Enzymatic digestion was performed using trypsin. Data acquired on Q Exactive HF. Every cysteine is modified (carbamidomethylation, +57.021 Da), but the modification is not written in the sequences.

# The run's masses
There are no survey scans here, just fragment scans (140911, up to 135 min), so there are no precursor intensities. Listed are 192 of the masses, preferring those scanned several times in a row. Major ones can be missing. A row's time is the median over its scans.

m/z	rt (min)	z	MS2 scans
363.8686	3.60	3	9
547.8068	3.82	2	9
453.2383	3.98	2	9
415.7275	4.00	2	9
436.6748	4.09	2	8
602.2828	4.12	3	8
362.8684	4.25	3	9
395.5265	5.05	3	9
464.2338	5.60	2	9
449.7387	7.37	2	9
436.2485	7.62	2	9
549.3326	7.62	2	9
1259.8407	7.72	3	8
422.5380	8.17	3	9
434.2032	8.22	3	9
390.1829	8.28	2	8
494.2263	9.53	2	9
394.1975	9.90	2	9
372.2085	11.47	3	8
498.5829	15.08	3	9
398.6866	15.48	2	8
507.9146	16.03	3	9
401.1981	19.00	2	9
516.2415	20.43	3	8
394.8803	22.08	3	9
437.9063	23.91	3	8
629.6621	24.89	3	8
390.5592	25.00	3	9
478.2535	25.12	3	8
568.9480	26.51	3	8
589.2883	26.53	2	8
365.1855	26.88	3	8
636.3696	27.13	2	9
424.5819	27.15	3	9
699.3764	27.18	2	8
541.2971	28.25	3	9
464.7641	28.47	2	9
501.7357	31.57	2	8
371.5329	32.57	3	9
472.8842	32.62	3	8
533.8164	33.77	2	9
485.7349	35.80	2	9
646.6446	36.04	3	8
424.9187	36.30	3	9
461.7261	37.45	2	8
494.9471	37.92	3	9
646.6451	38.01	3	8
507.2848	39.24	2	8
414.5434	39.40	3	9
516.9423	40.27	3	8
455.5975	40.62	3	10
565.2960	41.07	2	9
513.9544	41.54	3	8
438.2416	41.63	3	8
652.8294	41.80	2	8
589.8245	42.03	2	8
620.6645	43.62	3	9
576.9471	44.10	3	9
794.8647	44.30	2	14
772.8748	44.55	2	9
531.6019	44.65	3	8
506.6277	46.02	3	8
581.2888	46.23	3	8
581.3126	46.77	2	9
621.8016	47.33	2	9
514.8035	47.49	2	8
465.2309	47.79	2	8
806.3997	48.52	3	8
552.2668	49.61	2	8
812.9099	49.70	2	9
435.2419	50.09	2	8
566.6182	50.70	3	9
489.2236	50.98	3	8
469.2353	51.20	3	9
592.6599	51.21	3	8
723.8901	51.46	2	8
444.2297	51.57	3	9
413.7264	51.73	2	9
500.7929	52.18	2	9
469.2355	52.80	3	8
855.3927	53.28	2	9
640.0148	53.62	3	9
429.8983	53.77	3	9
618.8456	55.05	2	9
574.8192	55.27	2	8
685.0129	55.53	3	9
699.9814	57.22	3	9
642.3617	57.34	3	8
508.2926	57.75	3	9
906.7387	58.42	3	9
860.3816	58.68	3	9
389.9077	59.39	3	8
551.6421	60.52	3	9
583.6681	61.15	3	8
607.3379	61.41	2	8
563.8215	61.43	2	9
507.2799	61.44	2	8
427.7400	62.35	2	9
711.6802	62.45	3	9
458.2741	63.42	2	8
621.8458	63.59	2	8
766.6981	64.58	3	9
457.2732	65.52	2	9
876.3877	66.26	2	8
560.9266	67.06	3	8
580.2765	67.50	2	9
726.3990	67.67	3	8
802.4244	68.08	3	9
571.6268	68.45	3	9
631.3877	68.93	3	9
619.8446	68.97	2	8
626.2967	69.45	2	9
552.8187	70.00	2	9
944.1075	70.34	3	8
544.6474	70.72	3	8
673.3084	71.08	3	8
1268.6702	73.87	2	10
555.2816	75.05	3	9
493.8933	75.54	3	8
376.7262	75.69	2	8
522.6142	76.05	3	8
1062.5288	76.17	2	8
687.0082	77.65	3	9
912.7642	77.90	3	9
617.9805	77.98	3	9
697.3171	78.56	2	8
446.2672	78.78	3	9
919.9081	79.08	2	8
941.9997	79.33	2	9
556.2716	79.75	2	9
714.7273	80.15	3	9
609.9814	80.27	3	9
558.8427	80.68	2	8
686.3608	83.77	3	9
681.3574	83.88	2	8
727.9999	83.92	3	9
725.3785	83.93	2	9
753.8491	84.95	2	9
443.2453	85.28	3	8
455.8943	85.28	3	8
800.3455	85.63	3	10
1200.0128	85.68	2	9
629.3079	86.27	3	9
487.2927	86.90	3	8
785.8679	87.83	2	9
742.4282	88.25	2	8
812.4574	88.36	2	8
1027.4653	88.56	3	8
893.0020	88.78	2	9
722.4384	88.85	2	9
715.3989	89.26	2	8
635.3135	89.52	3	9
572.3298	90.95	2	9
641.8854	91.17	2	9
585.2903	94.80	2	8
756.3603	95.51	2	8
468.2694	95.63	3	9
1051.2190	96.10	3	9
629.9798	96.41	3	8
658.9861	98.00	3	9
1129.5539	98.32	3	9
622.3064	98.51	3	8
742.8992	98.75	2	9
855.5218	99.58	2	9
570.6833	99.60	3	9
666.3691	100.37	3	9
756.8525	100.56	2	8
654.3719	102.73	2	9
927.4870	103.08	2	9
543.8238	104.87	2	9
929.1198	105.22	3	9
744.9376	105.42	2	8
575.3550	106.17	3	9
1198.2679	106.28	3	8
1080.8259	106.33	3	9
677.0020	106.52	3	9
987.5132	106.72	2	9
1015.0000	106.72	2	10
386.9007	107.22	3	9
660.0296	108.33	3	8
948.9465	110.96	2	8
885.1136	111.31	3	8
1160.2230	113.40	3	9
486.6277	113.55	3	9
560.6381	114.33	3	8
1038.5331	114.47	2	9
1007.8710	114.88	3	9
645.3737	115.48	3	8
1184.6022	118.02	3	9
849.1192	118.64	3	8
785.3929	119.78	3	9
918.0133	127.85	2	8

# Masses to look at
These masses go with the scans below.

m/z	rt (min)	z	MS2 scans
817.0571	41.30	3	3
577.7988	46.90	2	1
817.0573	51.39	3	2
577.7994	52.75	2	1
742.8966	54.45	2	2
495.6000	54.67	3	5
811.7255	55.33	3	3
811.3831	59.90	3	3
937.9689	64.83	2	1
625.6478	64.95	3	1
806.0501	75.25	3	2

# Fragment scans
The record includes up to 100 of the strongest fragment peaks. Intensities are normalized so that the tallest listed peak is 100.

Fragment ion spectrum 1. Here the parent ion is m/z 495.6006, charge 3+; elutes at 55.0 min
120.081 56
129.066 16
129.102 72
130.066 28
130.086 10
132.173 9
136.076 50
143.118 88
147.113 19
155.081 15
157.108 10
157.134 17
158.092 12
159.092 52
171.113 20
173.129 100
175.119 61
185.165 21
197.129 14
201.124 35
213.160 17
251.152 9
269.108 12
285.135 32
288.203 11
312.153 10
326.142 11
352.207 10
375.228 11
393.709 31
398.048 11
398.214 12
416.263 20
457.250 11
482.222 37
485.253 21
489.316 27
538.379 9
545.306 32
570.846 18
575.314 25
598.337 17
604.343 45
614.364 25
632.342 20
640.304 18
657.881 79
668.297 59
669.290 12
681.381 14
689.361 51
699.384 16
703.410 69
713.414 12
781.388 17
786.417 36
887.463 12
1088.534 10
Candidate sequences:
1. SLFHITPGSEQIR (secure)
Peaks accounted for: 175.119 is y1, 288.203 is y2, 416.263 is y3, 545.306 is y4, 632.342 is y5, 689.361 is y6, 786.417 is y7, 393.709 is y7^2, 887.463 is y8, 201.124 is b2, 485.253 is b4, 598.337 is b5, 699.384 is b6, 157.108 is y1-H2O, 158.092 is y1-NH3, 681.381 is b6-H2O, 173.129 is a2, 120.081 is immonium F

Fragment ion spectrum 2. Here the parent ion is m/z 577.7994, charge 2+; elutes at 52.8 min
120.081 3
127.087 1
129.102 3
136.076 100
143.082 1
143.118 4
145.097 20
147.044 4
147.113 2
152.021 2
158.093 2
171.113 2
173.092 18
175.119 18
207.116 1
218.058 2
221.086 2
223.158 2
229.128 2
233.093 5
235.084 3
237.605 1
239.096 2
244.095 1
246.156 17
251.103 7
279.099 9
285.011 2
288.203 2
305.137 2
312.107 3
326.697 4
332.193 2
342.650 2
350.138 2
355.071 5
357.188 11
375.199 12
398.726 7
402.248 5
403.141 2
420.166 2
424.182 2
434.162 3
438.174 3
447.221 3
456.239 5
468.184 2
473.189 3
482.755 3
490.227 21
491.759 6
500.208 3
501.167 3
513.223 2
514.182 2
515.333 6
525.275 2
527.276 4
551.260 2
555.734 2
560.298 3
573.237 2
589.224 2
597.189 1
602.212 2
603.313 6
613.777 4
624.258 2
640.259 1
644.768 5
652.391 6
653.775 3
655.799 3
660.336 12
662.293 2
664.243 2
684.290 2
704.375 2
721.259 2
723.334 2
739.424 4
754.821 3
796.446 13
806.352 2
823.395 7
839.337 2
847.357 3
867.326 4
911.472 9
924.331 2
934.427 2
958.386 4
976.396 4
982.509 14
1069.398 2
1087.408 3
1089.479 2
Candidate sequences:
1. TAADGSHINIR (secure)
Peaks accounted for: 175.119 is y1, 288.203 is y2, 402.248 is y3, 515.333 is y4, 652.391 is y5, 326.697 is y5^2, 739.424 is y6, 796.446 is y7, 398.726 is y7^2, 911.472 is y8, 456.239 is y8^2, 982.509 is y9, 491.759 is y9^2, 527.276 is y10^2, 173.092 is b2, 158.093 is y1-NH3, 482.755 is y9-H2O^2, 145.097 is a2, 244.095 is internal ADG

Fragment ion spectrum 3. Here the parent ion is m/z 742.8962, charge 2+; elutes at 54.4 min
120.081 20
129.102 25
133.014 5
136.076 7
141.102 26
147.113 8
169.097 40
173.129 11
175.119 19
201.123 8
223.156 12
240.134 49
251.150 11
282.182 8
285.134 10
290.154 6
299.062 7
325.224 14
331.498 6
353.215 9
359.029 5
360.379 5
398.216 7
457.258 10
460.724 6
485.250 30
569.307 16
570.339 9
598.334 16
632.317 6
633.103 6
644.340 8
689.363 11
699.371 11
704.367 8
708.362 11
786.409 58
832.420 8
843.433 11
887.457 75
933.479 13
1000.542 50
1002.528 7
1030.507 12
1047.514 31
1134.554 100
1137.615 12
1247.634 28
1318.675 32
The same neutral mass as scan 1, at another charge. Recurring here: that scan's b2, b4, b5, y1, y6, y7 and y8.
Candidate sequences:
1. SLFHITPGSEQIR (secure)
Peaks accounted for: 175.119 is y1, 689.363 is y6, 786.409 is y7, 887.457 is y8, 1000.542 is y9, 569.307 is y10^2, 201.123 is b2, 485.250 is b4, 598.334 is b5, 173.129 is a2, 457.258 is a4, 570.339 is a5, 398.216 is internal LFH, 120.081 is immonium F

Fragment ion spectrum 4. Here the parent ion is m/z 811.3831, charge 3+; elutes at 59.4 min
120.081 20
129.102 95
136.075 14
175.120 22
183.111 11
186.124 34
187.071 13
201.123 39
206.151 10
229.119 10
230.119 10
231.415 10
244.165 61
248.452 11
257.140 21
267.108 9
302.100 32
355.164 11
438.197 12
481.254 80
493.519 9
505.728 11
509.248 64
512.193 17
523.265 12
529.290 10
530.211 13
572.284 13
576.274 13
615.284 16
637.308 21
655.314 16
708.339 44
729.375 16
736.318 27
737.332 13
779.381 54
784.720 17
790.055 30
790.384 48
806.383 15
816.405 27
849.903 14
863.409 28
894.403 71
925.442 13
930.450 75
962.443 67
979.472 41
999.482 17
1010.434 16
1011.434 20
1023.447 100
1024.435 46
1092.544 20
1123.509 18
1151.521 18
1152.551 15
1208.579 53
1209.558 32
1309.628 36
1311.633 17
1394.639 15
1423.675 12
Candidate sequences:
1. [-17.0265]-QM[+15.9949]FHPEQLITGKEDAANNYAR (secure)
Peaks accounted for: 175.120 is y1, 523.265 is y4, 637.308 is y5, 708.339 is y6, 779.381 is y7, 894.403 is y8, 1023.447 is y9, 1151.521 is y10, 576.274 is y10^2, 1208.579 is y11, 1309.628 is y12, 655.314 is y12^2, 1010.434 is b8, 505.728 is b8^2, 1123.509 is b9, 1152.551 is y20-NH3^2, 790.055 is precursor-CH4SO^3, 355.164 is internal PEQ, 120.081 is immonium F, 136.075 is immonium Y, 790.384 is precursor-CH4SO^3+i, 1011.434 is b8+i

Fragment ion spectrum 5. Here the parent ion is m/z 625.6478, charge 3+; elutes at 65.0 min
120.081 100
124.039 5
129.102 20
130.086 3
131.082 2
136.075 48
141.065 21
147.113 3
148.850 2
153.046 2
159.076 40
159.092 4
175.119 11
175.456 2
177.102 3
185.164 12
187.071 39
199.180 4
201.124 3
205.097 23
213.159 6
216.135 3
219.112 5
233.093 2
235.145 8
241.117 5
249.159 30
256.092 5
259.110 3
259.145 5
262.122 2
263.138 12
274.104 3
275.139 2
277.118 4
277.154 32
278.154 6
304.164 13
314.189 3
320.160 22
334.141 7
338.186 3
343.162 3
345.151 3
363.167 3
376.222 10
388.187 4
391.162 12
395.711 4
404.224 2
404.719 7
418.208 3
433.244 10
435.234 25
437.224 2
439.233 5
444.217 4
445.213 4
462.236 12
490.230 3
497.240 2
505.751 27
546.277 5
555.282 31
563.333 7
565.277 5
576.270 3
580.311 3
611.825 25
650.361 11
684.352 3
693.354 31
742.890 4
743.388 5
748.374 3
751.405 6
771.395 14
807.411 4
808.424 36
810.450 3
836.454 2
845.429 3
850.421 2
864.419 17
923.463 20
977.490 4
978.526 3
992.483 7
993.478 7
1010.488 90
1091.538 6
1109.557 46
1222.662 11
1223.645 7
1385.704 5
Candidate sequences: no peptide assigned

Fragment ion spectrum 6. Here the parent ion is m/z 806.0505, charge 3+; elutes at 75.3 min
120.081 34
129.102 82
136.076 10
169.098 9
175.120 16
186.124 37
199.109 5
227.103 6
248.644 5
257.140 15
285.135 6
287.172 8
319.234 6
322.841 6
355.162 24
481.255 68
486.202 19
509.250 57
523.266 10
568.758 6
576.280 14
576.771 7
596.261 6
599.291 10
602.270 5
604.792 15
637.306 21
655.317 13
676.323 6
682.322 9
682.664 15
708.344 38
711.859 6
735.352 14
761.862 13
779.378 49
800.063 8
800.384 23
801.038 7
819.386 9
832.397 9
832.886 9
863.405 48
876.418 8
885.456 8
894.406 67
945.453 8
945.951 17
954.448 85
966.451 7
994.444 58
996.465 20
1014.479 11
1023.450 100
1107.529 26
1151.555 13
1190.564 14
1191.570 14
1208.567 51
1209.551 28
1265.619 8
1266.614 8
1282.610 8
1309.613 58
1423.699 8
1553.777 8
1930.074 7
Compared with scan 4, this peptide measures about 16.00 Da lighter. Shared peaks include that scan's y5, y6, y7, y8, y9, y10^2, y12 and y12^2. Shifted by that mass: that scan's b8 to 994.444, b9 to 1107.529.
Candidate sequences:
1. [-17.0265]-QMFHPEQLITGKEDAANNYAR (secure)
Peaks accounted for: 175.120 is y1, 523.266 is y4, 637.306 is y5, 708.344 is y6, 779.378 is y7, 894.406 is y8, 1023.450 is y9, 1151.555 is y10, 576.280 is y10^2, 1309.613 is y12, 655.317 is y12^2, 711.859 is y13^2, 945.453 is y17^2, 994.444 is b8, 1107.529 is b9, 1208.567 is b10, 604.792 is b10^2, 1265.619 is b11, 761.862 is b13^2, 819.386 is b14^2, 596.261 is y11-NH3^2, 1190.564 is b10-H2O, 1191.570 is b10-NH3, 966.451 is a8, 800.384 is precursor-NH3^3, 186.124 is internal GK, 199.109 is internal PE-CO, 227.103 is internal PE, 257.140 is internal FH-CO, 285.135 is internal FH, 287.172 is internal TGK, 355.162 is internal PEQ, 120.081 is immonium F, 136.076 is immonium Y, 945.951 is y17^2+i, 1266.614 is b11+i

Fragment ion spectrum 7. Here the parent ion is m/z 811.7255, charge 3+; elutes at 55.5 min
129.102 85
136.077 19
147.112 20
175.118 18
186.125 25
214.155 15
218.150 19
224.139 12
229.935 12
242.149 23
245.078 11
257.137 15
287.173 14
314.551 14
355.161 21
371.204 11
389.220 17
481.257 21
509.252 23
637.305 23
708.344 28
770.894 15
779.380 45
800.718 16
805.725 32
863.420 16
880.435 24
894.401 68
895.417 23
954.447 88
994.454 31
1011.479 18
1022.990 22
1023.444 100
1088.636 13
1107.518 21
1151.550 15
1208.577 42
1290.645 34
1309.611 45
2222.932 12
Relative to scan 6, the neutral mass is about 17.02 Da heavier. Recurring here: that scan's y1, y5, y6, y7, y8, y9, y10 and y12. Shifted by that mass: that scan's b8 to 1011.479.
Candidate sequences:
1. QMFHPEQLITGKEDAANNYAR (secure)
Peaks accounted for: 175.118 is y1, 637.305 is y5, 708.344 is y6, 779.380 is y7, 894.401 is y8, 1023.444 is y9, 1151.550 is y10, 1208.577 is y11, 1309.611 is y12, 1011.479 is b8, 863.420 is b15^2, 994.454 is b8-NH3, 1107.518 is b9-NH3, 805.725 is precursor-H2O^3, 186.125 is internal GK, 214.155 is internal QL-CO, 242.149 is internal QL, 245.078 is internal ED, 287.173 is internal TGK, 355.161 is internal PEQ, 136.077 is immonium Y

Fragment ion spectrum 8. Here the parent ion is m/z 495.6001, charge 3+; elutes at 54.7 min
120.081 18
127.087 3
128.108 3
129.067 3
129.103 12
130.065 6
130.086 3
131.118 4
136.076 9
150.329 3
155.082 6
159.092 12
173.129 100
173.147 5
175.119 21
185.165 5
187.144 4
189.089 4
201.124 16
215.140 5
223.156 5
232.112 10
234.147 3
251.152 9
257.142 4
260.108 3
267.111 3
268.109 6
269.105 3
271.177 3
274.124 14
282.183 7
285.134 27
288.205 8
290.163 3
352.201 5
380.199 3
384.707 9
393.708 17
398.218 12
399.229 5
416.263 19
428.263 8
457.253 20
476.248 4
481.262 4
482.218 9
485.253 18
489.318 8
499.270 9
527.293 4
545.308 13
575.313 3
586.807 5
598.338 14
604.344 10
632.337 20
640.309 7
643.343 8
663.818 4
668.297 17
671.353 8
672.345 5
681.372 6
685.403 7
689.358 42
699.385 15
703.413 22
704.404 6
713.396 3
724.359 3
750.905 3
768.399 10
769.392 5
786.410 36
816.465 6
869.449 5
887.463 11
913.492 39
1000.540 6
The same neutral mass as scan 3, in a different charge state and at about the same time. The peaks in common include that scan's b2, b4, b5, y1, y6, y7, y8 and y9.
Candidate sequences:
1. SLFHITPGSEQIR (secure)
Peaks accounted for: 175.119 is y1, 288.205 is y2, 416.263 is y3, 545.308 is y4, 632.337 is y5, 689.358 is y6, 786.410 is y7, 393.708 is y7^2, 887.463 is y8, 1000.540 is y9, 201.124 is b2, 485.253 is b4, 598.338 is b5, 699.385 is b6, 271.177 is y2-NH3, 399.229 is y3-NH3, 527.293 is y4-H2O, 671.353 is y6-H2O, 768.399 is y7-H2O, 769.392 is y7-NH3, 384.707 is y7-H2O^2, 869.449 is y8-H2O, 681.372 is b6-H2O, 173.129 is a2, 457.253 is a4, 127.087 is internal PG-CO, 155.082 is internal PG, 187.144 is internal IT-CO, 215.140 is internal IT, 223.156 is internal HI-CO, 251.152 is internal HI, 257.142 is internal FH-CO, 285.134 is internal FH, 352.201 is internal HIT, 398.218 is internal LFH, 499.270 is internal FHIT, 120.081 is immonium F

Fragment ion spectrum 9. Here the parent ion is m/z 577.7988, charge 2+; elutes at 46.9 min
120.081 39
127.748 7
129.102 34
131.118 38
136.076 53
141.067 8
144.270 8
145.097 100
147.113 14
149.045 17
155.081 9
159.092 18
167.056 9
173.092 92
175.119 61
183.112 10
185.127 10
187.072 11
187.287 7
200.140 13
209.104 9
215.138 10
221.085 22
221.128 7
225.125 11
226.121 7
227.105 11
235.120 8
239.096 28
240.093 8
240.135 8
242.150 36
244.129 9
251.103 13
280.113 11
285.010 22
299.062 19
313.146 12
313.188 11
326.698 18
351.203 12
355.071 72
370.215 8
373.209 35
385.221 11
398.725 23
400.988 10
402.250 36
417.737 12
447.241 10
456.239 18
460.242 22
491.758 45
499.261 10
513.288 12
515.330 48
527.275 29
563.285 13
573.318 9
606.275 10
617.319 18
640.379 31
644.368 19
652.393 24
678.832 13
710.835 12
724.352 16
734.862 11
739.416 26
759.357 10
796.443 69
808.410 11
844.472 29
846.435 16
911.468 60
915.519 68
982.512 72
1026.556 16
The same precursor as scan 2, but 6 min earlier. Shared peaks include that scan's y6, y7, y7^2, y8, y8^2, y9, y9^2 and y10^2.
Candidate sequences:
1. TAADGSHINIR (secure)
Peaks accounted for: 175.119 is y1, 402.250 is y3, 515.330 is y4, 652.393 is y5, 326.698 is y5^2, 739.416 is y6, 370.215 is y6^2, 796.443 is y7, 398.725 is y7^2, 911.468 is y8, 456.239 is y8^2, 982.512 is y9, 491.758 is y9^2, 527.275 is y10^2, 173.092 is b2, 244.129 is b3, 385.221 is y3-NH3, 155.081 is b2-H2O, 226.121 is b3-H2O, 145.097 is a2, 187.072 is internal AD

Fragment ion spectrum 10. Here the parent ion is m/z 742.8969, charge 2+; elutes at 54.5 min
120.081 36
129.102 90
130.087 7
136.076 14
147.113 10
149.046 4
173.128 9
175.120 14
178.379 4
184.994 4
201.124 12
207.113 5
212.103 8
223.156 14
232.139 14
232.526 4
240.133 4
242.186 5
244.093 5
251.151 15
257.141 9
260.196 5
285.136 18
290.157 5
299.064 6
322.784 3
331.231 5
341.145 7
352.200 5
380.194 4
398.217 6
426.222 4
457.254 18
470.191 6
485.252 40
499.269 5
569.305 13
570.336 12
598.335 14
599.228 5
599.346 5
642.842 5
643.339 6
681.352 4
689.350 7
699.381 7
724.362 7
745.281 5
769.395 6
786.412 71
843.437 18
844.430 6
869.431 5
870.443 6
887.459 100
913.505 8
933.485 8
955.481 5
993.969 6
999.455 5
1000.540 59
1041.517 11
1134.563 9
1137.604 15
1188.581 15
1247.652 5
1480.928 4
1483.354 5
Same neutral mass as scan 1, in a different charge state and at about the same time. The peaks in common include scan 1's b2, b4, b5, b6, y1, y7 and y8.
Candidate sequences:
1. SLFHITPGSEQIR (secure)
Peaks accounted for: 175.120 is y1, 786.412 is y7, 887.459 is y8, 1000.540 is y9, 1137.604 is y10, 569.305 is y10^2, 642.842 is y11^2, 201.124 is b2, 485.252 is b4, 598.335 is b5, 699.381 is b6, 173.128 is a2, 457.254 is a4, 223.156 is internal HI-CO, 251.151 is internal HI, 257.141 is internal FH-CO, 285.136 is internal FH, 352.200 is internal HIT, 398.217 is internal LFH, 499.269 is internal FHIT, 120.081 is immonium F, 643.339 is y11^2+i

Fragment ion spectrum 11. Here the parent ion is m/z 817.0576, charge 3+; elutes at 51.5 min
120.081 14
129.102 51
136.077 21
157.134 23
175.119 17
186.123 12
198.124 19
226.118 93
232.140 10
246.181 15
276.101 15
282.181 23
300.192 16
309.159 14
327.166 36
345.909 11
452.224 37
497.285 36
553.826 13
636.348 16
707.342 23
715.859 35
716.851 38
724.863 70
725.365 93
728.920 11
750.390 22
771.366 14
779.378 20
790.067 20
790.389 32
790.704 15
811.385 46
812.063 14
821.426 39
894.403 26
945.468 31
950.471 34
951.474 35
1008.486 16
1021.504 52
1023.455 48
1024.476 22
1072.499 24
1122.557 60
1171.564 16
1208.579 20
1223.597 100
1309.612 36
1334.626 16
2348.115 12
Relative to scan 7, this peptide measures about 16.00 Da heavier. Shared peaks include that scan's y1, y7, y8, y9, y11 and y12.
Candidate sequences:
1. QM[+15.9949]FHPEQLITGKEDAANNYAR (probable)
Peaks accounted for: 175.119 is y1, 779.378 is y7, 894.403 is y8, 1023.455 is y9, 1208.579 is y11, 1309.612 is y12, 945.468 is y17^2, 276.101 is b2, 1223.597 is b10-H2O, 811.385 is precursor-NH3^3, 120.081 is immonium F, 136.077 is immonium Y

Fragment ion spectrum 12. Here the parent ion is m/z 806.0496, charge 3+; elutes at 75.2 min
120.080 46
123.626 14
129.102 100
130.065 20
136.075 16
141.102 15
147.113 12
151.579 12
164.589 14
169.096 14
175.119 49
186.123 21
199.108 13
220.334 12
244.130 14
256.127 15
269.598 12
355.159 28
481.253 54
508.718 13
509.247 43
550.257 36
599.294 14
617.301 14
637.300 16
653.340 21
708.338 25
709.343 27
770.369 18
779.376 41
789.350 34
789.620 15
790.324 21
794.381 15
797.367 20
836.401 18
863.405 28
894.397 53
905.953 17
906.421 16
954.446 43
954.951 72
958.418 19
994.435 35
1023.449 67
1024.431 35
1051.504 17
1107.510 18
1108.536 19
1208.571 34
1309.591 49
The same precursor as scan 6 and at about the same time. The peaks in common include that scan's b10, y1, y5, y6, y7, y8, y9 and y12.
Candidate sequences:
1. [-17.0265]-QMFHPEQLITGKEDAANNYAR (probable)
Peaks accounted for: 175.119 is y1, 637.300 is y5, 708.338 is y6, 779.376 is y7, 894.397 is y8, 1023.449 is y9, 1309.591 is y12, 994.435 is b8, 1107.510 is b9, 1208.571 is b10, 355.159 is internal PEQ, 120.080 is immonium F, 136.075 is immonium Y

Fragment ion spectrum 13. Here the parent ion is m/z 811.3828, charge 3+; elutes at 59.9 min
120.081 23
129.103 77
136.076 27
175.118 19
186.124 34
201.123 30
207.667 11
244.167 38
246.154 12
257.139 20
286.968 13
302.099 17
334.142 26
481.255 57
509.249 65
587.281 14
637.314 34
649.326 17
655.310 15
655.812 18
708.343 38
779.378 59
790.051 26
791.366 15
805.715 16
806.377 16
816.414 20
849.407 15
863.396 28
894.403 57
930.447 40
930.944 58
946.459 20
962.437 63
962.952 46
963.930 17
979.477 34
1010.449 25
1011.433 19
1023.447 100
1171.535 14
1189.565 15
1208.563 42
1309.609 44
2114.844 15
The same precursor as scan 4. The peaks in common include that scan's y1, y6, y7, y8, y9, y11, y12 and y12^2.
Candidate sequences:
1. [-17.0265]-QM[+15.9949]FHPEQLITGKEDAANNYAR (secure)
Peaks accounted for: 175.118 is y1, 246.154 is y2, 708.343 is y6, 779.378 is y7, 894.403 is y8, 1023.447 is y9, 1208.563 is y11, 1309.609 is y12, 655.310 is y12^2, 1010.449 is b8, 790.051 is precursor-CH4SO^3, 120.081 is immonium F, 136.076 is immonium Y, 655.812 is y12^2+i

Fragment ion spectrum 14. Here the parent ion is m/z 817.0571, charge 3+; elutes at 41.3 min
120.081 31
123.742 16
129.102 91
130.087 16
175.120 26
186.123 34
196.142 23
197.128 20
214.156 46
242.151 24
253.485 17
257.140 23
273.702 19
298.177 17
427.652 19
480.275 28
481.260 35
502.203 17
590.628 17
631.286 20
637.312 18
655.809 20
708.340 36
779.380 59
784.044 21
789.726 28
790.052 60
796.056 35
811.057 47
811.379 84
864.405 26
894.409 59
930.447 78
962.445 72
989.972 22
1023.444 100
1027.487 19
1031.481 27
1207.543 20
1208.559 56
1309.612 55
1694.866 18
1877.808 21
The same precursor as scan 11, but 10 min earlier. The peaks in common include that scan's y1, y7, y8, y9, y11 and y12.
Candidate sequences:
1. QM[+15.9949]FHPEQLITGKEDAANNYAR (probable)
Peaks accounted for: 175.120 is y1, 637.312 is y5, 708.340 is y6, 779.380 is y7, 894.409 is y8, 1023.444 is y9, 1208.559 is y11, 1309.612 is y12, 811.057 is precursor-H2O^3, 811.379 is precursor-NH3^3, 120.081 is immonium F

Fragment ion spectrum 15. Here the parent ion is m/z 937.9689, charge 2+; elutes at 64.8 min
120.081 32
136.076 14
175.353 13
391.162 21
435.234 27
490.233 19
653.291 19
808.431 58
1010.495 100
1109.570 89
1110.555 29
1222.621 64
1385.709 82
Candidate sequences:
1. GEFGVYLVSDGSSK[+14.0157]PYR (outside chance)
Peaks accounted for: 435.234 is y3, 808.431 is y7, 1010.495 is y9, 1109.570 is y10, 1222.621 is y11, 1385.709 is y12, 391.162 is b4, 490.233 is b5, 653.291 is b6, 120.081 is immonium F, 136.076 is immonium Y

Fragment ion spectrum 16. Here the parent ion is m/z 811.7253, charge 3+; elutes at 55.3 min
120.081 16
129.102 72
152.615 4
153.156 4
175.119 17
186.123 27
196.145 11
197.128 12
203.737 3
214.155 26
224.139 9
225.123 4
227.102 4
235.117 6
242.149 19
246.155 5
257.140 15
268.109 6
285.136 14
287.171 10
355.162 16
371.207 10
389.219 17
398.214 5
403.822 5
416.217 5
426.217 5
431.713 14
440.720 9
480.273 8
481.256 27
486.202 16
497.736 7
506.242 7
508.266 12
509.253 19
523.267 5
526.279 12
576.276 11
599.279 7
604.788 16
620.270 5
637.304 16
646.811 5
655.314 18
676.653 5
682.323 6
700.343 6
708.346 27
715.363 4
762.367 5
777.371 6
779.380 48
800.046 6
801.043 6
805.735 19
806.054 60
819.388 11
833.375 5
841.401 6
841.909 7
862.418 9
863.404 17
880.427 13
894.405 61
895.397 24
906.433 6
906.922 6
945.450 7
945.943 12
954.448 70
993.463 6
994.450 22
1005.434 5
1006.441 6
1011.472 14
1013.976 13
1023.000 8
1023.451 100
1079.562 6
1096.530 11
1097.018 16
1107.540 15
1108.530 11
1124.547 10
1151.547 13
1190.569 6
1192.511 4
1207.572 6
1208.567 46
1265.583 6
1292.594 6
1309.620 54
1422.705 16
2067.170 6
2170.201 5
The same precursor as scan 7 and at about the same time. Recurring here: scan 7's y5, y6, y7, y8, y9, y10, y11 and y12.
Candidate sequences:
1. QMFHPEQLITGKEDAANNYAR (secure)
Peaks accounted for: 175.119 is y1, 246.155 is y2, 523.267 is y4, 637.304 is y5, 708.346 is y6, 779.380 is y7, 894.405 is y8, 1023.451 is y9, 1151.547 is y10, 576.276 is y10^2, 1208.567 is y11, 604.788 is y11^2, 1309.620 is y12, 655.314 is y12^2, 1422.705 is y13, 1011.472 is b8, 506.242 is b8^2, 1124.547 is b9, 863.404 is b15^2, 620.270 is y5-NH3, 762.367 is y7-NH3, 1005.434 is y9-H2O, 1006.441 is y9-NH3, 1190.569 is y11-H2O, 1292.594 is y12-NH3, 993.463 is b8-H2O, 994.450 is b8-NH3, 497.736 is b8-NH3^2, 1107.540 is b9-NH3, 1207.572 is b10-H2O, 1265.583 is b11-NH3, 819.388 is b14-NH3^2, 805.735 is precursor-H2O^3, 806.054 is precursor-NH3^3, 186.123 is internal GK, 214.155 is internal QL-CO, 227.102 is internal PE, 235.117 is internal HP, 242.149 is internal QL, 257.140 is internal FH-CO, 285.136 is internal FH, 287.171 is internal TGK, 355.162 is internal PEQ, 416.217 is internal TGKE, 120.081 is immonium F

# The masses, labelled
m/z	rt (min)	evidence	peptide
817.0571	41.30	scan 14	QM[+15.9949]FHPEQLITGKEDAANNYAR
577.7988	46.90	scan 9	TAADGSHINIR
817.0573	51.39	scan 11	QM[+15.9949]FHPEQLITGKEDAANNYAR
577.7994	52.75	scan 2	TAADGSHINIR
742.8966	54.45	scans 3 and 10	SLFHITPGSEQIR
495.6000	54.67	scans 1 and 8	SLFHITPGSEQIR
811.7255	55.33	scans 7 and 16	QMFHPEQLITGKEDAANNYAR
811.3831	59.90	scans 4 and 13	[-17.0265]-QM[+15.9949]FHPEQLITGKEDAANNYAR
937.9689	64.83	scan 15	GEFGVYLVSDGSSK[+14.0157]PYR (only a guess)
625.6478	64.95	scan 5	unknown
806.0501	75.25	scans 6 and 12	[-17.0265]-QMFHPEQLITGKEDAANNYAR